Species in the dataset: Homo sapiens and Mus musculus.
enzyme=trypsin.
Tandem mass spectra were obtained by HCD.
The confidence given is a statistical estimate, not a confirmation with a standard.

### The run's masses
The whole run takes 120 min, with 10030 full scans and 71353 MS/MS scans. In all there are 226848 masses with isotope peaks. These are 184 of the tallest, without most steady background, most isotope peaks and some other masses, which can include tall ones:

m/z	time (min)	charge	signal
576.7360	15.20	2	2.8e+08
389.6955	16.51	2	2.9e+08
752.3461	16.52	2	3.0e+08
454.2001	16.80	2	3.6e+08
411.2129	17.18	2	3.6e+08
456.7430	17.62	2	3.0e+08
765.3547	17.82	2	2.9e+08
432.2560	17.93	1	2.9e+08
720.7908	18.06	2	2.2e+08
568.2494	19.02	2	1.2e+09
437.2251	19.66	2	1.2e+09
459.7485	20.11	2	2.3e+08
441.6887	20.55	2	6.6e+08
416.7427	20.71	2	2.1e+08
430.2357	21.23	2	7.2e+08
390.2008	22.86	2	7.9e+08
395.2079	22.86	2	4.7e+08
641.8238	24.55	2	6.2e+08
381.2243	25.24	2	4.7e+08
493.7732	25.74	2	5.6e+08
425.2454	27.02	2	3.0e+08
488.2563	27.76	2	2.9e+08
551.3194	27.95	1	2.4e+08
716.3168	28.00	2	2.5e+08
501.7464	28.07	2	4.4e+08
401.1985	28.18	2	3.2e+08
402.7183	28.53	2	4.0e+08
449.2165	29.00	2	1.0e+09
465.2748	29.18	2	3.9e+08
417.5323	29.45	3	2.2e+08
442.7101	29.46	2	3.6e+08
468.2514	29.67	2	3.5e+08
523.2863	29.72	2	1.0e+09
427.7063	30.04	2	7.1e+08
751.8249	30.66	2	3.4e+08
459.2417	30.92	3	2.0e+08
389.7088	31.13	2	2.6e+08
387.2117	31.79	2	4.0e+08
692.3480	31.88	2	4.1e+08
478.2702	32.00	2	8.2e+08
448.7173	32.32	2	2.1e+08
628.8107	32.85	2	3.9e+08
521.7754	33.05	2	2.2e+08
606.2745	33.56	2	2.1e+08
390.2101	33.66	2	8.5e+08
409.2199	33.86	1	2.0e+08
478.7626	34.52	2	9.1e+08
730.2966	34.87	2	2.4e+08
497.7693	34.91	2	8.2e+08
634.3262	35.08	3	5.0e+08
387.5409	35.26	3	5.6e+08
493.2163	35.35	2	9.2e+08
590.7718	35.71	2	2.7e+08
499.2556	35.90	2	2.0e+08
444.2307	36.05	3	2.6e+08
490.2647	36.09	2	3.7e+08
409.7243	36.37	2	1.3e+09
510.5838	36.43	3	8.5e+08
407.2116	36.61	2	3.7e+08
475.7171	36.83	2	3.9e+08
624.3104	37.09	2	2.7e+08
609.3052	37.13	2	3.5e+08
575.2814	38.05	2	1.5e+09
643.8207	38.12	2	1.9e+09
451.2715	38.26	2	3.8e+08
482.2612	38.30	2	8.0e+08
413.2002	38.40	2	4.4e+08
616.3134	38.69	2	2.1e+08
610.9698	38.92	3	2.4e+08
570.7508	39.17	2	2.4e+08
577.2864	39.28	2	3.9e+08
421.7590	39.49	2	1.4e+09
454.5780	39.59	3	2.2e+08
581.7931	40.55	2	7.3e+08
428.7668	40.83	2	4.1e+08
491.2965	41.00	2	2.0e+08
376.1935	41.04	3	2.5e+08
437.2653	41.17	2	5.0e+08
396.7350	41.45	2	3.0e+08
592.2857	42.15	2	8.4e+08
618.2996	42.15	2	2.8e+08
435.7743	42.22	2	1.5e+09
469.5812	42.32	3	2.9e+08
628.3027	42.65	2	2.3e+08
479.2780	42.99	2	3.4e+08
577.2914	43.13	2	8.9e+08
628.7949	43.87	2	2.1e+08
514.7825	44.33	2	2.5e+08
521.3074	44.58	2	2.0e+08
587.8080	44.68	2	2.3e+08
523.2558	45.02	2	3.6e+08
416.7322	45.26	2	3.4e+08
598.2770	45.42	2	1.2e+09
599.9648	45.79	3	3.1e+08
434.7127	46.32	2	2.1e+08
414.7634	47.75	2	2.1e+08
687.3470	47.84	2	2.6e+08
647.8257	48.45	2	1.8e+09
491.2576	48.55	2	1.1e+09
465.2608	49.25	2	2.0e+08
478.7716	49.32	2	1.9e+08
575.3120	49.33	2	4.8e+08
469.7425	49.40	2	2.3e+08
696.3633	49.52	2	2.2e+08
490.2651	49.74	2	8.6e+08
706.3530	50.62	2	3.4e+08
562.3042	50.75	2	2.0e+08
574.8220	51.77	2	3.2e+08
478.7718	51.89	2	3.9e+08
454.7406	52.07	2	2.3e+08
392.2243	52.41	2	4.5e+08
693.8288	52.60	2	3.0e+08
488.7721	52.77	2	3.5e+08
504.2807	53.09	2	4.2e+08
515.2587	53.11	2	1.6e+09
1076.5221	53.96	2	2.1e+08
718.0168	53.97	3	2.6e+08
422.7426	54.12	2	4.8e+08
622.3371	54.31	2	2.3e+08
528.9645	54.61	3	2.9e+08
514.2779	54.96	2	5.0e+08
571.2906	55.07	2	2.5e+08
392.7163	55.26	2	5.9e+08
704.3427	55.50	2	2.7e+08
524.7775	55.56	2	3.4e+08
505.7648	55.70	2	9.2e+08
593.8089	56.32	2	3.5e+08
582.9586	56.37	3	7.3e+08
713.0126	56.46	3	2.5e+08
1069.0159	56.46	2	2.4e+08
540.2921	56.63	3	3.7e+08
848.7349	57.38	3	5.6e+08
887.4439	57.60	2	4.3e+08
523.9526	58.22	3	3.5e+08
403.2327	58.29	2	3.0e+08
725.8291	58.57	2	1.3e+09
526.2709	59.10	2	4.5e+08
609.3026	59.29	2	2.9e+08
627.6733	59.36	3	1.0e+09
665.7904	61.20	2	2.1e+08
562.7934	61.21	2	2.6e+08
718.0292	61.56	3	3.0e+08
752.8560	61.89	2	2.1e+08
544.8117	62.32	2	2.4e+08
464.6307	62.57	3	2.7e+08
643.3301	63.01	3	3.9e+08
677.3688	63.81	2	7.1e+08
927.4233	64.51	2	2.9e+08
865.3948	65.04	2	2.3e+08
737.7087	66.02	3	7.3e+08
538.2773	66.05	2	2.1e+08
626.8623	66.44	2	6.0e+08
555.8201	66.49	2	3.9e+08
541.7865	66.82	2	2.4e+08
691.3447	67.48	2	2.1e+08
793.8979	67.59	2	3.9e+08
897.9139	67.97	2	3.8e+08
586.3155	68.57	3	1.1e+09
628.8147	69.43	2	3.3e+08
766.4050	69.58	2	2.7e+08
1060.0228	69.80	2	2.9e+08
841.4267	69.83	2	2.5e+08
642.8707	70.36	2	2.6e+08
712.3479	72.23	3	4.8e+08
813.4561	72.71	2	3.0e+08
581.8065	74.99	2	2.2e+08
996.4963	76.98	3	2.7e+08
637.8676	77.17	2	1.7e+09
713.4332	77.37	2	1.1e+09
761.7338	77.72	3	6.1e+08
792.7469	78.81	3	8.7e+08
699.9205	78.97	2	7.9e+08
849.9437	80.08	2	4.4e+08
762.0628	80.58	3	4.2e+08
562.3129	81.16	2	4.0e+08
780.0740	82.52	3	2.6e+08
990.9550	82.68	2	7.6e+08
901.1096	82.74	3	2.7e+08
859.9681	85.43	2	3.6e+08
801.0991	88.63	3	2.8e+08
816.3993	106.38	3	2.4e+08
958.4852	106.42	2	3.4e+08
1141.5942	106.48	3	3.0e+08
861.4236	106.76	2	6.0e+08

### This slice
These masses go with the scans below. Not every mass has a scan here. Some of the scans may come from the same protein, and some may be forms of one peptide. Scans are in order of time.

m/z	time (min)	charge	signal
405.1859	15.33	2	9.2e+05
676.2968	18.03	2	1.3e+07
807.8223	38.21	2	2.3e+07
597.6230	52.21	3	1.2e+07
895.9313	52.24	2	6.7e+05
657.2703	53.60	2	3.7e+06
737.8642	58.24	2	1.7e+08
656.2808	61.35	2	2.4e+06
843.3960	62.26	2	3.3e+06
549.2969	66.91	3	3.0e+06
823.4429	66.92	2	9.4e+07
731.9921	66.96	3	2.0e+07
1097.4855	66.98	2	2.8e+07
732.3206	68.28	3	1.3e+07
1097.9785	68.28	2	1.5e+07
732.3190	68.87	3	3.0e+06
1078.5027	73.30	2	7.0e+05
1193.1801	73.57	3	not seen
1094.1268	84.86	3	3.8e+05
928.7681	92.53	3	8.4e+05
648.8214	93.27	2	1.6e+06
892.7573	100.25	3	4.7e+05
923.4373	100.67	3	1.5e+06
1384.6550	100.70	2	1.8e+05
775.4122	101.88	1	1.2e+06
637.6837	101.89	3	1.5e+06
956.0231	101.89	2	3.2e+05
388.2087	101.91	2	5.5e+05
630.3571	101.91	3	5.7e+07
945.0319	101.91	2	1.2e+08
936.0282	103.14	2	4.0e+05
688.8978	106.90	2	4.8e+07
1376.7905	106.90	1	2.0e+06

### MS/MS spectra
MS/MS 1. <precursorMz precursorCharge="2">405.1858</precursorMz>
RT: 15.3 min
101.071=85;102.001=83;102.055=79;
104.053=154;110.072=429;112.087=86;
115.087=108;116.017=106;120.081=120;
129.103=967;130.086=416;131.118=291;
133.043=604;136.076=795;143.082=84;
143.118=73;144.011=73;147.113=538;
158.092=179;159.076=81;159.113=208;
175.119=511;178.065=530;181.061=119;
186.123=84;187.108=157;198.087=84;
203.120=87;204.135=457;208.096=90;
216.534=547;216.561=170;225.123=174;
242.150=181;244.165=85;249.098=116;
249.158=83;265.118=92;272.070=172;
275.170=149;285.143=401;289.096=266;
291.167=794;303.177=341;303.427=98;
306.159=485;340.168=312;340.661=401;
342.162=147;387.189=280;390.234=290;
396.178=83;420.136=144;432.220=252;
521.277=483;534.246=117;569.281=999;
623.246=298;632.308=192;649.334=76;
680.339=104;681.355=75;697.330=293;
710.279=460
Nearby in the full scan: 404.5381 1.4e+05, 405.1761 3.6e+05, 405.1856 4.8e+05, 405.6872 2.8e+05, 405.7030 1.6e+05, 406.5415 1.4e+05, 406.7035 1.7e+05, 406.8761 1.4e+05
Putative IDs: {"C(cam)QMVSGK": "99%"}
Fragment ions:
129.103  y1-18
291.167  y3
133.043  a1
147.113  y1
521.277  y5
204.135  y2
130.086  y1-17
390.234  y4
289.096  b2
632.308  y6-17
272.070  b2-17
187.108  y2-17
104.053  imm. M
420.136  b3
101.071  imm. Q
186.123  y2-18
396.178  prec-18^2
649.334  y6

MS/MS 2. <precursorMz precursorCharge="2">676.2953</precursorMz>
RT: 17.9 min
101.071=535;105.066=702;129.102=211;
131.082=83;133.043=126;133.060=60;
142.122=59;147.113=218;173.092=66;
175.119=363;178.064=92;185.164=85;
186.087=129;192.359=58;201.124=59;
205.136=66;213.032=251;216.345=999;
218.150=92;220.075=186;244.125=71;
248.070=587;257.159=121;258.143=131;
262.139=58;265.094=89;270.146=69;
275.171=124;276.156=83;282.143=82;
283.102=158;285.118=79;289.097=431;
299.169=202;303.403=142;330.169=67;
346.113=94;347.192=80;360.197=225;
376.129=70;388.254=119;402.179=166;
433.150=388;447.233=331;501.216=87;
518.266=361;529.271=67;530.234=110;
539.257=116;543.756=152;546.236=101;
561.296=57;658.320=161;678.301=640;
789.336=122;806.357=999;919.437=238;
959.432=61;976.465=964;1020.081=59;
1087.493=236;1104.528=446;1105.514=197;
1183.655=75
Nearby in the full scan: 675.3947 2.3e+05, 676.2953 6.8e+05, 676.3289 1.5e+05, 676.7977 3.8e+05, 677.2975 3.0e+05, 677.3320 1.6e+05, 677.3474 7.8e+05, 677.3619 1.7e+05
Putative IDs: {"SC(cam)QGIQC(cam)ASGQR": "99%"}
Fragment ions:
806.357  y7
976.465  y9
678.301  y6
248.070  b2
101.071  imm. Q
1104.528  y10
289.097  internal C(cam)Q
433.150  b4
175.119  y1
518.266  y5
447.233  y4
919.437  y8
1087.493  y10-17
360.197  y3
299.169  internal QGI
220.075  a2
402.179  internal IQC(cam)
543.756  y10-18^2
186.087  internal QG
133.043  imm. C(cam)
789.336  y7-17
546.236  b5
376.129  b3
959.432  y9-17

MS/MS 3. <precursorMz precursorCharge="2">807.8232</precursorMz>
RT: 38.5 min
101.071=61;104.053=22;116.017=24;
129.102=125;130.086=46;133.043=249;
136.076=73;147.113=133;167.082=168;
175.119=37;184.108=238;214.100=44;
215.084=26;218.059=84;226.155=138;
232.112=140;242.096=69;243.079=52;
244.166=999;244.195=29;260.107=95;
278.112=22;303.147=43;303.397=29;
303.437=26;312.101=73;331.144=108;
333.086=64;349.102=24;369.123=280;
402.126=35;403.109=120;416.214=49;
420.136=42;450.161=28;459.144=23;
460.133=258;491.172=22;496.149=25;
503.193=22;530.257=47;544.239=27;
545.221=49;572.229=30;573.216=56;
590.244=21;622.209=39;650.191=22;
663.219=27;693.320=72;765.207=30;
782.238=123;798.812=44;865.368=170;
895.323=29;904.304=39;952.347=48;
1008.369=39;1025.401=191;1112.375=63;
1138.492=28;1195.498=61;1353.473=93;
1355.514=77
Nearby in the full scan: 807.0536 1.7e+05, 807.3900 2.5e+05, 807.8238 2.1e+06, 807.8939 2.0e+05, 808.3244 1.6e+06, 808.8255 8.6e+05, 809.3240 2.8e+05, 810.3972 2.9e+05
Putative IDs: {"QMC(cam)GLC(cam)GDYNGDPK": "99%"}
Fragment ions:
244.166  y2
460.133  b4-17
133.043  imm. C(cam)
1025.401  y9
865.368  y8
232.112  a2
226.155  y2-18
147.113  y1
129.102  y1-18
403.109  b3-17
331.144  internal C(cam)GL
260.107  b2
1353.473  b12-18
218.059  internal C(cam)G
136.076  imm. Y
693.320  y6
242.096  b2-18
333.086  internal C(cam)GD
101.071  a1
1195.498  y11
573.216  b5-17
243.079  b2-17
416.214  y4
530.257  y5
130.086  y1-17
798.812  prec-18^2
420.136  b3
904.304  b8-18
1008.369  y9-17
402.126  b3-18
572.229  b5-18
1138.492  y10
450.161  internal GDYN
496.149  internal C(cam)GDY
349.102  internal MC(cam)G
459.144  b4-18
278.112  internal YN
491.172  internal C(cam)GLC(cam)
104.053  imm. M
590.244  b5

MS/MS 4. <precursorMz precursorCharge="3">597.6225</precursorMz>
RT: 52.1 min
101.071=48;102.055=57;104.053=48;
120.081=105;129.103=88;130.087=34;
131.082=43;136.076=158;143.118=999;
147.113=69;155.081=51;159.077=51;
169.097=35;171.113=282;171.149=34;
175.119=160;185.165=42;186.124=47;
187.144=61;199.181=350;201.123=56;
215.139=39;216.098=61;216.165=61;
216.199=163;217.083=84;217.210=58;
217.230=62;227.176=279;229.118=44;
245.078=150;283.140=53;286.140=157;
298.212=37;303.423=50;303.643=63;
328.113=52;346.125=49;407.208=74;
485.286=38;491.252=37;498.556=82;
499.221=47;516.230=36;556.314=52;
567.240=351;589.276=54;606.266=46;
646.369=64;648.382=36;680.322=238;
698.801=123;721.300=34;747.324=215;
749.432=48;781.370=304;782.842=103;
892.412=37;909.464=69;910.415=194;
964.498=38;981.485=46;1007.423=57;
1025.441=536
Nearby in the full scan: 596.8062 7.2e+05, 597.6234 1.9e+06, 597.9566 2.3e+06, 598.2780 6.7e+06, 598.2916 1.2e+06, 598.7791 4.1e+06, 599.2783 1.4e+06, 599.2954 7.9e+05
Putative IDs: {"LLAPGQEVFDDDRC(cam)R": "99%"}
Fragment ions:
199.181  a2
227.176  b2
747.324  y12^2
175.119  y1
698.801  y11^2
120.081  imm. F
782.842  y13^2
498.556  y12^3
303.643  y4^2
102.055  imm. E
283.140  internal PGQ
101.071  imm. Q
491.252  y3
298.212  b3
721.300  y5

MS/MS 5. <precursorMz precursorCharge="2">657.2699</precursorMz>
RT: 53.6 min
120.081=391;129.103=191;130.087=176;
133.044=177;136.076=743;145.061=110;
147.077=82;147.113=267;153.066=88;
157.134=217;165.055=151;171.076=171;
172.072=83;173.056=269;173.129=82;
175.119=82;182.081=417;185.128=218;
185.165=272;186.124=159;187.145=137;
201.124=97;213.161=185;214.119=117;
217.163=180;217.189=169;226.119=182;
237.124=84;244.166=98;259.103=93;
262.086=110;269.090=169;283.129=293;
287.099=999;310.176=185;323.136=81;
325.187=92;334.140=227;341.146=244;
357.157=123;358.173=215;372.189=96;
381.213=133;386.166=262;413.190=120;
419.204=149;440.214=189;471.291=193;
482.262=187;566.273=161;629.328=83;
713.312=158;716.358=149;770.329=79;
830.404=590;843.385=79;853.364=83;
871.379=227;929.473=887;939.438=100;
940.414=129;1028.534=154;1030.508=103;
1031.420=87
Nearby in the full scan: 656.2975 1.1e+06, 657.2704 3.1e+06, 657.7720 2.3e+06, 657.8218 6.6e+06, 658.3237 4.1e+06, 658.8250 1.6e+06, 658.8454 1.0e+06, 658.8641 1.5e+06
Putative IDs: {"RFDFM(ox)GTC(cam)TY": "99%"}
Fragment ions:
136.076  imm. Y
182.081  y1
120.081  imm. F
283.129  y2
871.379  b7
133.044  imm. C(cam)
566.273  b4
713.312  b5
419.204  b3
357.157  b5^2
853.364  b7-18
770.329  b6
843.385  a7

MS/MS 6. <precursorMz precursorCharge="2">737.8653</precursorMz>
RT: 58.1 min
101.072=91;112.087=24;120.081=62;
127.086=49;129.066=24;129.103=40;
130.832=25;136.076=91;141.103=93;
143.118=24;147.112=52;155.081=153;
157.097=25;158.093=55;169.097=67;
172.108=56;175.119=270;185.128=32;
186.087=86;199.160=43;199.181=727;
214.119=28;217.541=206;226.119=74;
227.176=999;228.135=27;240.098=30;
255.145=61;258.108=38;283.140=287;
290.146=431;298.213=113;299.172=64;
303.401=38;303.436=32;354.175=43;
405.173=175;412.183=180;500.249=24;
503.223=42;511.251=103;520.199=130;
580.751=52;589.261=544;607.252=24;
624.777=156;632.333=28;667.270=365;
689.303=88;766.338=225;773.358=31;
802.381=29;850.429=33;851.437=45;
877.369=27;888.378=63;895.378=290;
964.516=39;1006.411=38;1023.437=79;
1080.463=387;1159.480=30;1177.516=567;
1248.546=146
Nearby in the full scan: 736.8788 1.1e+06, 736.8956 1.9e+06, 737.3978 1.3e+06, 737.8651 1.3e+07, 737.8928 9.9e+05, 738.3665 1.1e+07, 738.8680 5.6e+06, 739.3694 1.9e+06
Compared with scan 4, this peptide measures about 316.13 Da lighter. The peaks in common include scan 4's b2, b3 and y1. Moved by the same mass, divided by the ion's charge: scan 4's y5 to 405.173 (y3 here), y12^2 to 589.261 (y10^2 here), y13^2 to 624.777 (y11^2 here).
Putative IDs: {"LLAPGQEVFDDDR": "99%"}
Fragment ions:
227.176  b2
199.181  a2
1177.516  y10
589.261  y10^2
290.146  y2
1080.463  y9
667.270  y5
895.378  y7
283.140  internal PGQ
175.119  y1
766.338  y6
412.183  internal PGQE
405.173  y3
624.777  y11^2
155.081  internal PG
1248.546  y11
520.199  y4
298.213  b3
511.251  internal PGQEV
141.103  internal AP-28
101.072  imm. Q
186.087  internal GQ
1023.437  y8
226.119  internal APG
169.097  internal AP
120.081  imm. F
158.093  y1-17
580.751  y10-17^2
127.086  internal PG-28
354.175  internal APGQ
503.223  y8-18^2
1006.411  y8-17
258.108  internal QE
185.128  internal LA
240.098  internal QE-18
877.369  y7-18
112.087  imm. R-17

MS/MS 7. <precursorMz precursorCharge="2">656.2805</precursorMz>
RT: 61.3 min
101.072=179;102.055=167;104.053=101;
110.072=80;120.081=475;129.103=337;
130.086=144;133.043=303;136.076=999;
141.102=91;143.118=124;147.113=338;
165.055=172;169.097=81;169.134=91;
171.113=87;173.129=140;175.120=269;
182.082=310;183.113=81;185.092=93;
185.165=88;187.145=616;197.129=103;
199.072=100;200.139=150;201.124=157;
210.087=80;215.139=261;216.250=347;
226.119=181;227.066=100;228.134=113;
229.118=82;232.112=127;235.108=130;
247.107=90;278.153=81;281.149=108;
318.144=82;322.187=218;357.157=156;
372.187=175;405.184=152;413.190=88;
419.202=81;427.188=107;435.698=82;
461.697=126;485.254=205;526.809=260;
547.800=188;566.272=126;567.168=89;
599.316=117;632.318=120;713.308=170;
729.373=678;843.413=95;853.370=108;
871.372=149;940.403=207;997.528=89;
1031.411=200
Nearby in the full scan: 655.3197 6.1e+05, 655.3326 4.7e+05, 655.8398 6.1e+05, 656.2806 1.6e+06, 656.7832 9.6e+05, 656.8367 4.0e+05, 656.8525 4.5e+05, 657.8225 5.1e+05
Putative IDs: {"RFDFM(ox)GTC(cam)VY": "99%"}
Fragment ions:
136.076  imm. Y
120.081  imm. F
182.082  y1
133.043  imm. C(cam)
1031.411  b8
713.308  b5
357.157  b5^2
871.372  b7
566.272  b4
853.370  b7-18
281.149  y2
427.188  b7-18^2
104.053  imm. M
419.202  b3

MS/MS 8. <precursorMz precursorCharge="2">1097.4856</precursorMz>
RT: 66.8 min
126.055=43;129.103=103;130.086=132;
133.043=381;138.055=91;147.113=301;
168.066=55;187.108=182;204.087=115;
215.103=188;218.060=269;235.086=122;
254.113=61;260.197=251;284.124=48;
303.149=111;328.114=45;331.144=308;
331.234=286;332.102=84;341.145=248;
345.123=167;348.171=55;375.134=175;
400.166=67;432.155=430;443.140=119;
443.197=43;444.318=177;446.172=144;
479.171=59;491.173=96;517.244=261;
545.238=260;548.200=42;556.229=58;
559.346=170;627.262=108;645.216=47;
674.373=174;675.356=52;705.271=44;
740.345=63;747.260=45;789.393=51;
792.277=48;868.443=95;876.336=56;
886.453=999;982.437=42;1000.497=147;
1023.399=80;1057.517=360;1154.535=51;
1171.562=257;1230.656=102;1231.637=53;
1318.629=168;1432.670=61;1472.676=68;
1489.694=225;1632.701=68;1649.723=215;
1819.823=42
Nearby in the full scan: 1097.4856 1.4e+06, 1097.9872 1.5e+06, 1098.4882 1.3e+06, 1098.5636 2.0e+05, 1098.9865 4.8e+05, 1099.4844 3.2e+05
Putative IDs: {"DVC(cam)GLC(cam)GNFNGNPDDDLALK": "99%"}
Fragment ions:
886.453  y8
432.155  b4
133.043  imm. C(cam)
1057.517  y10
331.144  internal C(cam)GL
147.113  y1
331.234  y3
218.060  internal C(cam)G
517.244  a5
545.238  b5
1171.562  y11
260.197  y2
1489.694  y14
1649.723  y15
215.103  b2
187.108  a2
444.318  y4
375.134  b3
674.373  y6
559.346  y5
1318.629  y12
1000.497  y9
130.086  y1-17
443.140  internal PDDD
627.262  internal PDDDLA
129.103  y1-18
491.173  internal C(cam)GLC(cam)
868.443  y8-18
332.102  internal C(cam)GN
1023.399  b9
1632.701  y15-17
1472.676  y14-17
1432.670  y13
479.171  internal C(cam)GNF
556.229  internal PDDDL
876.336  b8
1154.535  y11-17
789.393  y7
328.114  internal PDD
705.271  b6
1819.823  y17

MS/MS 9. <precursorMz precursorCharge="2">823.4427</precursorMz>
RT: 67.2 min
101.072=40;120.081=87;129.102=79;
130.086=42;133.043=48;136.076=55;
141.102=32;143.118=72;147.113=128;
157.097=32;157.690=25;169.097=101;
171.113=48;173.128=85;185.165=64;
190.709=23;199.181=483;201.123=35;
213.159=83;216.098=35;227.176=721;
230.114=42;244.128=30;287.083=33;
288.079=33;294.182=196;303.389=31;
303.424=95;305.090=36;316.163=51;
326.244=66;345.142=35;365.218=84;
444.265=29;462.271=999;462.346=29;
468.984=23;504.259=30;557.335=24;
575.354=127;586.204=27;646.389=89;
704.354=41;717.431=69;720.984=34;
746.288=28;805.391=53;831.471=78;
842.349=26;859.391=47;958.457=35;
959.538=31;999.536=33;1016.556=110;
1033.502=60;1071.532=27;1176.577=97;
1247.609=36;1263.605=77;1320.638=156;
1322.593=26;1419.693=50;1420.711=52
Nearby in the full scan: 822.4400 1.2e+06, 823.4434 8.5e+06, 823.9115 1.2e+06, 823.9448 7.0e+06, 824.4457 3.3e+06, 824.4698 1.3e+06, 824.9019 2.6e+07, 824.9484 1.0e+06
Putative IDs: {"LLVGSC(cam)GQNAALPAFK": "99%"}
Fragment ions:
462.271  y4
227.176  b2
199.181  a2
294.182  y2
1320.638  y13
147.113  y1
575.354  y5
1016.556  y10
169.097  internal PA
1176.577  y11
646.389  y6
120.081  imm. F
365.218  y3
213.159  internal LV
129.102  y1-18
831.471  y8
1263.605  y12
717.431  y7
326.244  b3
185.165  internal LV-28
316.163  internal PAF
1419.693  y14
133.043  imm. C(cam)
130.086  y1-17
101.072  imm. Q
305.090  internal GSC(cam)
287.083  internal GSC(cam)-18
999.536  y10-17
157.097  internal VG
141.102  internal PA-28
959.538  y9
244.128  internal VGS
1071.532  b11

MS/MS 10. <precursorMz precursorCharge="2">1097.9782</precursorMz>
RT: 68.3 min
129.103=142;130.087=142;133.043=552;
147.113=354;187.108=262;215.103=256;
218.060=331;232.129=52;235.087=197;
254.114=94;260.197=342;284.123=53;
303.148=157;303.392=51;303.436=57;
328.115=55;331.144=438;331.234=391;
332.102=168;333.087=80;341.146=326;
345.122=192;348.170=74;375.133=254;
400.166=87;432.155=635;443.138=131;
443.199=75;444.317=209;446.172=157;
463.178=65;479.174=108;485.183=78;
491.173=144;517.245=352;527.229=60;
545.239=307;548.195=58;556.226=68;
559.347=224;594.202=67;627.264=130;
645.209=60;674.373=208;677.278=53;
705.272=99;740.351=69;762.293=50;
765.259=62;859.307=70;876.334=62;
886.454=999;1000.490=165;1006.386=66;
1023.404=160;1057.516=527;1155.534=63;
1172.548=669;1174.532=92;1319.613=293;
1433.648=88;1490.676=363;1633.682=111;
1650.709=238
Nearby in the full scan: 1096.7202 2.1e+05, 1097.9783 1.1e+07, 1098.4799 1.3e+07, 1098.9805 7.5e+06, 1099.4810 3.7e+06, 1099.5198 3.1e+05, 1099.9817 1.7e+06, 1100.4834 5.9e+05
Against scan 8, the neutral mass is about 0.99 Da heavier. Shared peaks include scan 8's y2, y3, y4, y5, y6, y8, y9 and y10. Shifted by that mass: scan 8's y11 to 1172.548, y12 to 1319.613, y13 to 1433.648, y14 to 1490.676, y15 to 1650.709.
Putative IDs: {"DVC(cam)GLC(cam)GNFN(deam)GNPDDDLALK": "99%"}
Fragment ions:
886.454  y8
1172.548  y11
432.155  b4
133.043  imm. C(cam)
1057.516  y10
331.144  internal C(cam)GL
331.234  y3
1490.676  y14
147.113  y1
517.245  a5
260.197  y2
218.060  internal C(cam)G
545.239  b5
1319.613  y12
187.108  a2
215.103  b2
375.133  b3
1650.709  y15
559.347  y5
444.317  y4
674.373  y6
332.102  internal C(cam)GN
1000.490  y9
1023.404  b9
491.173  internal C(cam)GLC(cam)
130.087  y1-17
129.103  y1-18
627.264  internal PDDDLA
1633.682  y15-17
479.174  internal C(cam)GNF
705.272  b6
1433.648  y13
859.307  b8-17
556.226  internal PDDDL
876.334  b8
527.229  b5-18
328.115  internal PDD
677.278  a6
762.293  b7

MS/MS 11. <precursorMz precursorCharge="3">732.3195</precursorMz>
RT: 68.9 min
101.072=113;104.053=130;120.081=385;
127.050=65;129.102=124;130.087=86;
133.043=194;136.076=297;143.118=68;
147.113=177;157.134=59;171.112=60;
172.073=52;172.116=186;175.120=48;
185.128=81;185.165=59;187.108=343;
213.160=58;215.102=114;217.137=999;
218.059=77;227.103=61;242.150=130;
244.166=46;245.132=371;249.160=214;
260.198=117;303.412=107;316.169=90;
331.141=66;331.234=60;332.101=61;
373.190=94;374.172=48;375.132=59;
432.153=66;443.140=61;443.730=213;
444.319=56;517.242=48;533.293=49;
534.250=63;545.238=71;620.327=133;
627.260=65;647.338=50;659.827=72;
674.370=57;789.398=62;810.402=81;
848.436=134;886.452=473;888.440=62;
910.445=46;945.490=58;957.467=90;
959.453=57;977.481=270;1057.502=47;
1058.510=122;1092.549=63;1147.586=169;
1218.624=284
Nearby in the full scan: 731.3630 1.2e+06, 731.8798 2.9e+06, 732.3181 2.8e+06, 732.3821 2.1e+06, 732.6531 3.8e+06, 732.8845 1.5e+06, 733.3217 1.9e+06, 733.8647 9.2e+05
Putative IDs: {"DVC(cam)GLC(cam)GNFN(deam)GNPDDDLALK": "50%", "DVC(cam)GLC(cam)GNFNGN(deam)PDDDLALK": "35%", "DVC(cam)GLC(cam)GN(deam)FNGNPDDDLALK": "15%"}
Fragment ions (best match):
886.452  y8
120.081  imm. F
187.108  a2
443.730  y8^2
133.043  imm. C(cam)
147.113  y1
129.102  y1-18
260.198  y2
215.102  b2
130.087  y1-17
545.238  b5
432.153  b4
331.141  internal C(cam)GL
627.260  internal PDDDLA
789.398  y7
443.140  internal PDDD
332.101  internal C(cam)GN
331.234  y3
375.132  b3
674.370  y6
444.319  y4
517.242  a5
1057.502  y10

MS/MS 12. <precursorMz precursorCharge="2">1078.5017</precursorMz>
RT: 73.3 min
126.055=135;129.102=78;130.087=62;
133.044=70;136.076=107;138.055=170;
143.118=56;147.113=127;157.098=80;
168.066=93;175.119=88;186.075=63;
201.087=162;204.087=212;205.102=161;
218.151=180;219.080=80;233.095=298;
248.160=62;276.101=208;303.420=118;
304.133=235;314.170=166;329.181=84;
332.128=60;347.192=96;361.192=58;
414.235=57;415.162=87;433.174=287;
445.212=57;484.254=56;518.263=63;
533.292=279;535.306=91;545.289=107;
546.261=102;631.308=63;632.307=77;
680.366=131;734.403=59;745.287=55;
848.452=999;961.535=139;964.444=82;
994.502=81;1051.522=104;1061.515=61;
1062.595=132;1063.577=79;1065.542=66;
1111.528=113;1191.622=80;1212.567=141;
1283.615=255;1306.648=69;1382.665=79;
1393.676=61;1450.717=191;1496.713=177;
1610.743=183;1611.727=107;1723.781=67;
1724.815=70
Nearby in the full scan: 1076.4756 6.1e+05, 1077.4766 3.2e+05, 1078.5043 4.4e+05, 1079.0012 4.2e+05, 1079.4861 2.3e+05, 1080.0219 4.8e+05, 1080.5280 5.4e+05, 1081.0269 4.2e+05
Putative IDs: {"TMAELC(cam)GSDETLPAFSVEAK": "99%"}
Fragment ions:
848.452  y8
233.095  b2
433.174  b4
533.292  y5
304.133  b3
1450.717  y14
1610.743  y15
218.151  y2
314.170  internal AEL
201.087  internal AE
205.102  a2
961.535  y9
1062.595  y10
680.366  y6
147.113  y1
546.261  b5
347.192  y3
415.162  b4-18
329.181  y3-18
1191.622  y11
129.102  y1-18
133.044  imm. C(cam)
1306.648  y12
631.308  internal PAFSVE
518.263  a5
130.087  y1-17
1393.676  y13
332.128  internal MAE
445.212  internal MAEL

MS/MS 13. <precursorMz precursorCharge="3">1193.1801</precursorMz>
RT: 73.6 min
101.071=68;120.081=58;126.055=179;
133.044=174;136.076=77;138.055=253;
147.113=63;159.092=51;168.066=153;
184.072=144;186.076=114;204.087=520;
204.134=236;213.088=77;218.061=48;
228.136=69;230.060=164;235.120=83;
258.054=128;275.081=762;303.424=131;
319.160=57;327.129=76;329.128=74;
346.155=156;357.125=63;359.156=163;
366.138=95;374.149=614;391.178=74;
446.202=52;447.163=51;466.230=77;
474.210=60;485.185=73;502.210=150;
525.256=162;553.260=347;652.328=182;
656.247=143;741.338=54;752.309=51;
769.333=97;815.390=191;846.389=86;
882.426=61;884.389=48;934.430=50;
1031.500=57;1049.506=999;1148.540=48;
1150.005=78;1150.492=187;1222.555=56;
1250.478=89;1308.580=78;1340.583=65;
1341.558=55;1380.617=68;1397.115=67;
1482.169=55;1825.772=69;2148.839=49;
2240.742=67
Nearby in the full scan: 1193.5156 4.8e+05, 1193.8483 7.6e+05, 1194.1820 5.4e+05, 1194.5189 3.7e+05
Putative IDs: {"C(cam)NVQNGLLGC(cam)YPDNFASC(cam)QASGDPHYVSFDGK": "90%"}
Fragment ions:
1049.506  y9
275.081  b2
374.149  b3
553.260  y5
204.134  y2
815.390  y7
652.328  y6
133.044  a1
525.256  y9^2
346.155  a3
502.210  b4
656.247  b6-17
258.054  b2-17
769.333  b7-17
235.120  internal PH
1150.005  y21^2
1308.580  y12
136.076  imm. Y
466.230  y4
213.088  internal PD
327.129  internal PDN
485.185  b4-17
228.136  internal VQ
1825.772  y17
101.071  imm. Q
357.125  b3-17
147.113  y1
882.426  b8-17
474.210  a4
120.081  imm. F
1031.500  y9-18
319.160  y3
447.163  internal ASC(cam)Q
934.430  y8-18
218.061  internal GC(cam)

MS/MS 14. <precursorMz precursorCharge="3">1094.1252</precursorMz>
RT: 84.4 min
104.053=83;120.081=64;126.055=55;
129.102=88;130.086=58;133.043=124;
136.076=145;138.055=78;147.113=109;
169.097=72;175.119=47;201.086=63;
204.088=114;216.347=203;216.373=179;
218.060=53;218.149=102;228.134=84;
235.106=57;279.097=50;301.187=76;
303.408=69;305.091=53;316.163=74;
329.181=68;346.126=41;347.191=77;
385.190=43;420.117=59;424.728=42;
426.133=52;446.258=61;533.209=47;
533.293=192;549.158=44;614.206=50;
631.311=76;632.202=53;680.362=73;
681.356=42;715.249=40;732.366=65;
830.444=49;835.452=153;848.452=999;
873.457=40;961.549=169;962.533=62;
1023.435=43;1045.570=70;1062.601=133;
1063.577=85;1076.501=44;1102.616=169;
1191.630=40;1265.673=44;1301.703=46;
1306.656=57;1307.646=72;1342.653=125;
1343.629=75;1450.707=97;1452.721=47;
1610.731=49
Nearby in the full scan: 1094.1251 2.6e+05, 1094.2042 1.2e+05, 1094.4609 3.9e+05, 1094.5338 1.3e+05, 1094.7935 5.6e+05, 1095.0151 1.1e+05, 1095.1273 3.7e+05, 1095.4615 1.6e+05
Relative to scan 12, the neutral mass is about 1124.36 Da heavier. The peaks in common include that scan's y6, y8, y9, y10, y11, y12, y14 and y15.
Putative IDs: {"YDM(ox)MGTC(cam)SYTMAELC(cam)GSDETLPAFSVEAK": "90%", "YDMM(ox)GTC(cam)SYTMAELC(cam)GSDETLPAFSVEAK": "5%"}
Fragment ions (best match):
848.452  y8
533.293  y5
961.549  y9
136.076  imm. Y
1062.601  y10
133.043  imm. C(cam)
147.113  y1
218.149  y2
1450.707  y14
129.102  y1-18
104.053  imm. M
347.191  y3
631.311  internal PAFSVE
316.163  internal PAF
680.362  y6
169.097  internal PA
1045.570  y10-17
329.181  y3-18
120.081  imm. F
201.086  internal AE
446.258  y4
420.117  internal C(cam)GSD
130.086  y1-17
235.106  internal FS
1306.656  y12
305.091  internal C(cam)GS
218.060  internal C(cam)G
426.133  b3
279.097  b2
614.206  b5
1610.731  y15
830.444  y8-18
424.728  y8^2
346.126  internal DET
1191.630  y11
715.249  b6

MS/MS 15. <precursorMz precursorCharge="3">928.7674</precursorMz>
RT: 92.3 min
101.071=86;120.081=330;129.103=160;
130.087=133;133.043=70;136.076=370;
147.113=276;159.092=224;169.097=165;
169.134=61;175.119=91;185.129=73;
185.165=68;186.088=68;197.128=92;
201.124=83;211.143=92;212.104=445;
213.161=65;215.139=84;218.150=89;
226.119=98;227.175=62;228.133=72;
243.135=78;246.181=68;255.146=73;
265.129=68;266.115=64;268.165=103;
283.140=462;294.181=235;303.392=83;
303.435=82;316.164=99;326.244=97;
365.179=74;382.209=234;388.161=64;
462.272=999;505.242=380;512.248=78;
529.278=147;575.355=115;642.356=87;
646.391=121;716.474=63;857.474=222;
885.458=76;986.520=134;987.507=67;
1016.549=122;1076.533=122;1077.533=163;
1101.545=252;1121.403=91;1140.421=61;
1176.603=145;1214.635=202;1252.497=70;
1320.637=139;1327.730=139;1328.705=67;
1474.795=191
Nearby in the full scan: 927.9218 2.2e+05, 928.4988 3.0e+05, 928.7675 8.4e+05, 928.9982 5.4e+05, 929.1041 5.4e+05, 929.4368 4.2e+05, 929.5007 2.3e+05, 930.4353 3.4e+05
Against scan 9, this peptide measures about 1138.41 Da heavier. Recurring here: scan 9's y1, y2, y4, y5, y6, y10 and y13.
Putative IDs: {"FDFM(ox)GTC(cam)TYLLVGSC(cam)GQNAALPAFK": "90%"}
Fragment ions:
462.272  y4
136.076  imm. Y
120.081  imm. F
147.113  y1
294.181  y2
1077.533  y20-17^2
129.103  y1-18
1320.637  y13
130.087  y1-17
1016.549  y10
646.391  y6
575.355  y5
316.164  internal PAF
326.244  internal LLV
1121.403  b9-18
101.071  imm. Q
133.043  imm. C(cam)
1252.497  b10

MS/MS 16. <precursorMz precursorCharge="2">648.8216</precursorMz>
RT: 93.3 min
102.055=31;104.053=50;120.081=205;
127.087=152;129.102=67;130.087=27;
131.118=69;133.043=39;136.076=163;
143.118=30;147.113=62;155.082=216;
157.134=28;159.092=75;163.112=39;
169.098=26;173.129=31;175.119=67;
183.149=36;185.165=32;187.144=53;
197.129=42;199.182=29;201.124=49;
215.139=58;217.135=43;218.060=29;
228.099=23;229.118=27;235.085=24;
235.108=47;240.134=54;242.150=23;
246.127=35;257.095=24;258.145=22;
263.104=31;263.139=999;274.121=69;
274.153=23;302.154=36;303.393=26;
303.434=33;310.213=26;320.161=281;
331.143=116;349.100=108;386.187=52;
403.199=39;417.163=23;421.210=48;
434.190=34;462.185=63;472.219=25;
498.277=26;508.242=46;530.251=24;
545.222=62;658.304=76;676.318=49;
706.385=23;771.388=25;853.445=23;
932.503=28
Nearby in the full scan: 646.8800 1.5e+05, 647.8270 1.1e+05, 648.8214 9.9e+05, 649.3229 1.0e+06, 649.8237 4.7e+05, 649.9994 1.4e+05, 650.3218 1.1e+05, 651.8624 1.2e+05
Putative IDs: {"LC(cam)GMLTLSTGPF": "99%"}
Fragment ions:
263.139  y2
320.161  y3
155.082  internal GP
120.081  imm. F
127.087  internal GP-28
331.143  b3
349.100  internal C(cam)GM
658.304  b6-18
274.121  b2
462.185  b4
215.139  internal LT
187.144  internal LT-28
104.053  imm. M
676.318  b6
201.124  internal LS
421.210  y4
508.242  y5
197.129  internal LT-18
403.199  y4-18
133.043  imm. C(cam)
302.154  internal GML
246.127  a2
434.190  a4
173.129  internal LS-28
218.060  internal C(cam)G
771.388  b7-18

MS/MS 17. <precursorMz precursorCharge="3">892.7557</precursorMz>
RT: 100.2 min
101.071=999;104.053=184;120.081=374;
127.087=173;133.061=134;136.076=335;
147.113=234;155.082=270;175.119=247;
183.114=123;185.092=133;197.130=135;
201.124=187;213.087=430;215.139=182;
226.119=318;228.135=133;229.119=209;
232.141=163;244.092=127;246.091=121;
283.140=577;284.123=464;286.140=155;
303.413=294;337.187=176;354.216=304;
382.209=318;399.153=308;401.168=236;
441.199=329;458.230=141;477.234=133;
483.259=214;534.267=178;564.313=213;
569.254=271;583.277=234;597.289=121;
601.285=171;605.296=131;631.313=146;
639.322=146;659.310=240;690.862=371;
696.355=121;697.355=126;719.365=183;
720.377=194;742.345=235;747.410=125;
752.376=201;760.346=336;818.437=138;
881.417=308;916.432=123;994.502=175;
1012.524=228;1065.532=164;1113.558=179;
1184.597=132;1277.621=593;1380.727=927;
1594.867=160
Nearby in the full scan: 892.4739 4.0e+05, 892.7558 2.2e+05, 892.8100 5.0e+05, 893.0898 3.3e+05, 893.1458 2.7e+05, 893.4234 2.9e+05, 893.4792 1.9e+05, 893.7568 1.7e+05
Putative IDs: {"PADDFLTPDLDQAPDALEFANSWK": "98%"}
Fragment ions:
101.071  imm. Q
1277.621  y11
284.123  b3
120.081  imm. F
760.346  b7
441.199  internal PDLD
881.417  y7
399.153  b4
569.254  internal PDLDQ
659.310  b6
742.345  b7-18
147.113  y1
752.376  y6
534.267  y4
994.502  y8
1065.532  y9
639.322  y11^2
631.313  a6
477.234  internal DFLT
605.296  y5

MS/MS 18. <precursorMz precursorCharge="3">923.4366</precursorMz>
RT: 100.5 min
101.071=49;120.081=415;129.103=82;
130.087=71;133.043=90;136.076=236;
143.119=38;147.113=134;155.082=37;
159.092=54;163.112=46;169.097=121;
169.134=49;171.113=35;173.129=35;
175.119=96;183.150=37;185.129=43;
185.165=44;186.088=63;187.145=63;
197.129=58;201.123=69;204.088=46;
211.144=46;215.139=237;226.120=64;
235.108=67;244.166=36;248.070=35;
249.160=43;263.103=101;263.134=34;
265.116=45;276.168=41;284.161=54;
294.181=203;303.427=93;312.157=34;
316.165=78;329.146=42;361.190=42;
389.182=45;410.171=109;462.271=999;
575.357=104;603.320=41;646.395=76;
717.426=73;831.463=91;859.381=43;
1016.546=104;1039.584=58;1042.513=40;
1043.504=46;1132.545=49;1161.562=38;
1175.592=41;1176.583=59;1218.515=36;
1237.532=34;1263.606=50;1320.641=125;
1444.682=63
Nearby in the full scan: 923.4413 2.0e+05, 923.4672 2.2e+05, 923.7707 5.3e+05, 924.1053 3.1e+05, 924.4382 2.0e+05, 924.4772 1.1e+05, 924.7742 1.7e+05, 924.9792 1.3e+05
Against scan 15, this peptide measures about 15.99 Da lighter. Recurring here: scan 15's y1, y2, y4, y5, y6, y10 and y13.
Putative IDs: {"FDFMGTC(cam)TYLLVGSC(cam)GQNAALPAFK": "99%"}
Fragment ions:
462.271  y4
120.081  imm. F
136.076  imm. Y
294.181  y2
147.113  y1
1320.641  y13
169.097  internal PA
410.171  b3
1016.546  y10
575.357  y5
263.103  b2
831.463  y8
133.043  imm. C(cam)
129.103  y1-18
316.165  internal PAF
646.395  y6
717.426  y7
130.087  y1-17
235.108  a2
186.088  internal GQ
1176.583  y11
1263.606  y12
101.071  imm. Q
211.144  internal LP
265.116  internal TY
185.129  internal AL
183.150  internal LP-28
1218.515  b10-18
248.070  internal SC(cam)

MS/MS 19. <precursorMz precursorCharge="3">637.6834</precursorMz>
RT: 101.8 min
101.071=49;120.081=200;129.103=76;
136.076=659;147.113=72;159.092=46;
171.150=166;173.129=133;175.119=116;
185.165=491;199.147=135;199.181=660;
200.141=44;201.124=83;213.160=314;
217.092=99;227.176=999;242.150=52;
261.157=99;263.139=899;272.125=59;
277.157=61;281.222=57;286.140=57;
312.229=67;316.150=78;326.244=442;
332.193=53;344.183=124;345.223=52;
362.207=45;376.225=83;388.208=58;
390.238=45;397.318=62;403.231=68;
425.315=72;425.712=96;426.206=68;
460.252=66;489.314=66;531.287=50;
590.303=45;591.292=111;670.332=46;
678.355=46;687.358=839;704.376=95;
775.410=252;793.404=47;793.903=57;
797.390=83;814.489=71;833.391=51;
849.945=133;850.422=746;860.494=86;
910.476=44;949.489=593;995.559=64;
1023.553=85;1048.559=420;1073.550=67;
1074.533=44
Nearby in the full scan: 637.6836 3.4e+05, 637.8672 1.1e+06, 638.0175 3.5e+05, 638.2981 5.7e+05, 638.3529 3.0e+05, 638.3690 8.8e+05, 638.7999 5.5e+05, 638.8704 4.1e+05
Putative IDs: {"VLIDGVLQYLPFQAAGGK + a sodium ion in place of a proton (+21.982 Da) (site open)": "90%"}
Fragment ions:
136.076  imm. Y
185.165  a2
326.244  b3
213.160  b2
775.410  y8
120.081  imm. F
849.945  y16^2
261.157  y3
860.494  b8
1023.553  b9
129.103  y1-18
147.113  y1
403.231  y5
995.559  a9
388.208  y8^2
793.903  y15^2 iso1
332.193  y4
531.287  y6
101.071  imm. Q
793.404  y15^2
678.355  y7

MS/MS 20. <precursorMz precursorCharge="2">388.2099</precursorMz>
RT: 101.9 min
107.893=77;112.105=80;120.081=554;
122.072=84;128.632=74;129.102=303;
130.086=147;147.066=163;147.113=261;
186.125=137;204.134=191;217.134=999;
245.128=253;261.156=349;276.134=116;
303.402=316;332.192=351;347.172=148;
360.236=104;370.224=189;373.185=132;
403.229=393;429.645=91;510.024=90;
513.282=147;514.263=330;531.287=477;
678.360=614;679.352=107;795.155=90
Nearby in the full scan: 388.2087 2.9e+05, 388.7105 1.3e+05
Relative to scan 19, the neutral mass is about 1135.62 Da lighter. The two peak together, so the shorter may have broken off the longer in the ion source. Shared peaks include that scan's y1, y3, y4, y5, y6 and y7.
Putative IDs: {"PFQAAGGK": "99%"}
Fragment ions:
217.134  a2
678.360  y7
120.081  imm. F
531.287  y6
403.229  y5
332.192  y4
261.156  y3
514.263  y6-17
129.102  y1-18
147.113  y1
245.128  b2
204.134  y2
347.172  internal FQA
130.086  y1-17
186.125  y2-18
373.185  b3
276.134  internal FQ

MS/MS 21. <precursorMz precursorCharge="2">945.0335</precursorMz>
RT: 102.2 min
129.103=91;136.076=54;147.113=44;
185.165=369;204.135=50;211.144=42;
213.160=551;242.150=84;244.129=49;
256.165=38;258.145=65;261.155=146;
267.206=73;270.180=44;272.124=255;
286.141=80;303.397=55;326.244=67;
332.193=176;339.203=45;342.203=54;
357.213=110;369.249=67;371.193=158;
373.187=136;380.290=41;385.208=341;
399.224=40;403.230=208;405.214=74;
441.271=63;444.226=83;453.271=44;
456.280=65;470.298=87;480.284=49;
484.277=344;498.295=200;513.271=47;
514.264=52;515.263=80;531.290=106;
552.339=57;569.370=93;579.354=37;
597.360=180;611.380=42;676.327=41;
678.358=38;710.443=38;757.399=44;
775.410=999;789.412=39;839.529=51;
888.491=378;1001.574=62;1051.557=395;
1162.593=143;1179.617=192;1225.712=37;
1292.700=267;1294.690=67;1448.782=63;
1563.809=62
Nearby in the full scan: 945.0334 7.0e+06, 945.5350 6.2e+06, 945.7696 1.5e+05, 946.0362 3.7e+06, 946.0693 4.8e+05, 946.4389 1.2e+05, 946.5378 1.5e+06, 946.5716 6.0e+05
Against scan 19, the neutral mass is about 21.98 Da lighter. Shared peaks include that scan's b3, y1, y3, y4, y5, y6, y7 and y8. Shifted by that mass: scan 19's b9 to 1001.574.
Putative IDs: {"VLIDGVLQYLPFQAAGGK": "99%"}
Fragment ions:
775.410  y8
213.160  b2
1051.557  y10
888.491  y9
185.165  a2
385.208  internal IDGV
1292.700  y12
272.124  internal DGV
403.230  y5
498.295  b5
1179.617  y11
597.360  b6
332.193  y4
261.155  y3
1162.593  y11-17
373.187  internal PFQ
531.290  y6
569.370  a6
129.103  y1-18
470.298  a5
242.150  internal LQ
444.226  internal PFQA
515.263  internal PFQAA
286.141  internal IDG
405.214  internal LQY
326.244  b3
441.271  b4
1448.782  y14
1563.809  y15
1001.574  b9
342.203  internal LID
136.076  imm. Y
514.264  y6-17
204.135  y2
480.284  b5-18
244.129  y3-17
147.113  y1
270.180  internal GVL
211.144  internal LP
399.224  internal LIDG
710.443  b7
678.358  y7
579.354  b6-18

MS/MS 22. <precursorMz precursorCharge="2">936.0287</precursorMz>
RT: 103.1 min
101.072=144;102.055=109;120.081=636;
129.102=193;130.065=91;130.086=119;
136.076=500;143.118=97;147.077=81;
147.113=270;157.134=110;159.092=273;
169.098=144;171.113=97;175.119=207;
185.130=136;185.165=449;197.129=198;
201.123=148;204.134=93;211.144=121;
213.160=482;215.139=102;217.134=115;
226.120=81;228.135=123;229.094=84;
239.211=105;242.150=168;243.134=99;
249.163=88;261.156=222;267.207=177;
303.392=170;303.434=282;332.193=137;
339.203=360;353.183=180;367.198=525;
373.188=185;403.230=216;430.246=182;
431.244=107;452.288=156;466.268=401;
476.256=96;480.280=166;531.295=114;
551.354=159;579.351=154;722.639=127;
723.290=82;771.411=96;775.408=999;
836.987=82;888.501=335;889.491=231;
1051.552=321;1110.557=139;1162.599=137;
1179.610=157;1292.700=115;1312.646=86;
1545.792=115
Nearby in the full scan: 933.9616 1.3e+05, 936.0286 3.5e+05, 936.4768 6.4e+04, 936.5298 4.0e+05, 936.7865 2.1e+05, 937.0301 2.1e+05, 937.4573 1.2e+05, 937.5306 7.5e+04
Relative to scan 21, the neutral mass is about 18.01 Da lighter. Recurring here: that scan's y4, y5, y6, y8, y9, y10, y11 and y12. Shifted by that mass: scan 21's b5 to 480.280, b6 to 579.351, y15 to 1545.792.
Putative IDs: {"VLID(-h2o)GVLQYLPFQAAGGK": "85%", "something unlisted": "15%"}
Fragment ions:
775.408  y8
120.081  imm. F
367.198  internal ID(-h2o)GV
136.076  imm. Y
213.160  b2
185.165  a2
888.501  y9
1051.552  y10
147.113  y1
261.156  y3
403.230  y5
129.102  y1-18
373.188  internal PFQ
242.150  internal LQ
480.280  b5
551.354  a6
1179.610  y11
452.288  a5
579.351  b6
101.072  imm. Q
1162.599  y11-17
332.193  y4
211.144  internal LP
130.086  y1-17
1545.792  y15
1292.700  y12
531.295  y6
204.134  y2

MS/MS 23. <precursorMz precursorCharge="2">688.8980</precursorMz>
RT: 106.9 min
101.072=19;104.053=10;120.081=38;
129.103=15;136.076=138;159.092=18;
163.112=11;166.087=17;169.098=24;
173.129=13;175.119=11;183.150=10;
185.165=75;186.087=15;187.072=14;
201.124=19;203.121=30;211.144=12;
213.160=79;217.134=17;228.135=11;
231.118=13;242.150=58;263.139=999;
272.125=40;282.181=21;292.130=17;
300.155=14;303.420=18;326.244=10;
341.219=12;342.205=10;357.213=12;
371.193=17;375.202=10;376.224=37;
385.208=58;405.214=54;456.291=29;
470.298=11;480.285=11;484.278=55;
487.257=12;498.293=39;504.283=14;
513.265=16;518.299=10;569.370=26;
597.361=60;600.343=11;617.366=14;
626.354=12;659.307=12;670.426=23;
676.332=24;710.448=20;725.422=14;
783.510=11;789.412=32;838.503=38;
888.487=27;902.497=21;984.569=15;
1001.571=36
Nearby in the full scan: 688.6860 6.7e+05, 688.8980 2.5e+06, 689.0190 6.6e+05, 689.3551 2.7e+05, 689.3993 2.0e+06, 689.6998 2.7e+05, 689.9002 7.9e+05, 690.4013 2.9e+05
Against scan 21, this peptide measures about 512.27 Da lighter. Recurring here: that scan's b2, b3, b5, b6, b7 and b9. Moved by the same mass: that scan's y7 to 166.087 (y1 here), y8 to 263.139 (y2 here), y9 to 376.224 (y3 here).
Putative IDs: {"VLIDGVLQYLPF": "99%"}
Fragment ions:
263.139  y2
136.076  imm. Y
213.160  b2
185.165  a2
597.361  b6
242.150  internal LQ
385.208  internal IDGV
405.214  internal LQY
272.125  internal DGV
498.293  b5
838.503  b8
120.081  imm. F
376.224  y3
1001.571  b9
569.370  a6
710.448  b7
101.072  imm. Q
166.087  y1
292.130  internal QY
504.283  internal VLQY
341.219  internal VLQ
211.144  internal LP
480.285  b5-18
470.298  a5
518.299  internal LQYL
326.244  b3
183.150  internal LP-28
342.205  internal LID

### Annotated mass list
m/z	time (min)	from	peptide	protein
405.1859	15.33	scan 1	C(cam)QMVSGK	Fcgbp
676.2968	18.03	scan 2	SC(cam)QGIQC(cam)ASGQR	Fcgbp
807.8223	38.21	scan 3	QMC(cam)GLC(cam)GDYNGDPK	Fcgbp
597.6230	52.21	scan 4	LLAPGQEVFDDDRC(cam)R	Fcgbp
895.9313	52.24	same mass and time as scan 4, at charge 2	LLAPGQEVFDDDRC(cam)R	Fcgbp
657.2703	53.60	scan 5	RFDFM(ox)GTC(cam)TY	Fcgbp
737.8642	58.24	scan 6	LLAPGQEVFDDDR	Fcgbp
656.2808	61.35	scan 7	RFDFM(ox)GTC(cam)VY	Fcgbp
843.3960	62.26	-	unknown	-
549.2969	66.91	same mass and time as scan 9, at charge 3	LLVGSC(cam)GQNAALPAFK	Fcgbp
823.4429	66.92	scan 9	LLVGSC(cam)GQNAALPAFK	Fcgbp
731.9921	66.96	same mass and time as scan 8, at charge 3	DVC(cam)GLC(cam)GNFNGNPDDDLALK	Fcgbp
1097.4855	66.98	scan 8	DVC(cam)GLC(cam)GNFNGNPDDDLALK	Fcgbp
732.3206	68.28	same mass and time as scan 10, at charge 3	DVC(cam)GLC(cam)GNFN(deam)GNPDDDLALK	Fcgbp
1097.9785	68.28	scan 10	DVC(cam)GLC(cam)GNFN(deam)GNPDDDLALK	Fcgbp
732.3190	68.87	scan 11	DVC(cam)GLC(cam)GNFN(deam)GNPDDDLALK (site uncertain)	Fcgbp
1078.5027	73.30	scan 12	TMAELC(cam)GSDETLPAFSVEAK	Fcgbp
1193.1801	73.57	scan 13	C(cam)NVQNGLLGC(cam)YPDNFASC(cam)QASGDPHYVSFDGK	Fcgbp
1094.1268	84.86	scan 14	YDM(ox)MGTC(cam)SYTMAELC(cam)GSDETLPAFSVEAK (site uncertain)	Fcgbp
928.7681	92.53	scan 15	FDFM(ox)GTC(cam)TYLLVGSC(cam)GQNAALPAFK	Fcgbp
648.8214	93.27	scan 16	LC(cam)GMLTLSTGPF	Fcgbp
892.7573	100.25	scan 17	PADDFLTPDLDQAPDALEFANSWK	Fcgbp
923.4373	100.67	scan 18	FDFMGTC(cam)TYLLVGSC(cam)GQNAALPAFK	Fcgbp
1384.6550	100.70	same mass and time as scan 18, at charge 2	FDFMGTC(cam)TYLLVGSC(cam)GQNAALPAFK	Fcgbp
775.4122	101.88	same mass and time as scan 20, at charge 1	PFQAAGGK	Fcgbp
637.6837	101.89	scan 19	VLIDGVLQYLPFQAAGGK with a sodium ion in place of a proton (+21.982 Da) (unlocalised)	Fcgbp
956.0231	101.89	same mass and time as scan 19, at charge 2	VLIDGVLQYLPFQAAGGK with a sodium ion in place of a proton (+21.982 Da) (unlocalised)	Fcgbp
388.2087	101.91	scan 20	PFQAAGGK	Fcgbp
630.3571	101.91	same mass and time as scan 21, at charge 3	VLIDGVLQYLPFQAAGGK	Fcgbp
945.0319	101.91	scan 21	VLIDGVLQYLPFQAAGGK	Fcgbp
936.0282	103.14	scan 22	VLID(-h2o)GVLQYLPFQAAGGK	Fcgbp
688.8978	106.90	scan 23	VLIDGVLQYLPF	Fcgbp
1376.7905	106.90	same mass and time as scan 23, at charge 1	VLIDGVLQYLPF	Fcgbp

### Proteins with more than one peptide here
- Scans 1, 2, 3, 4, 5, 6, 7, 8, 9, 10, 11, 12, 13, 14, 15, 16, 17, 18, 19, 20, 21, 22 and 23: 18 peptides of Mucin-2 (Fcgbp, E9Q9C6, Mus musculus). These scans cover residues 27-45, 72-100, 202-225, 257-268, 391-405, 431-488, 526-543, 582-601, 851-860 and 969-982 of its 2583 residues.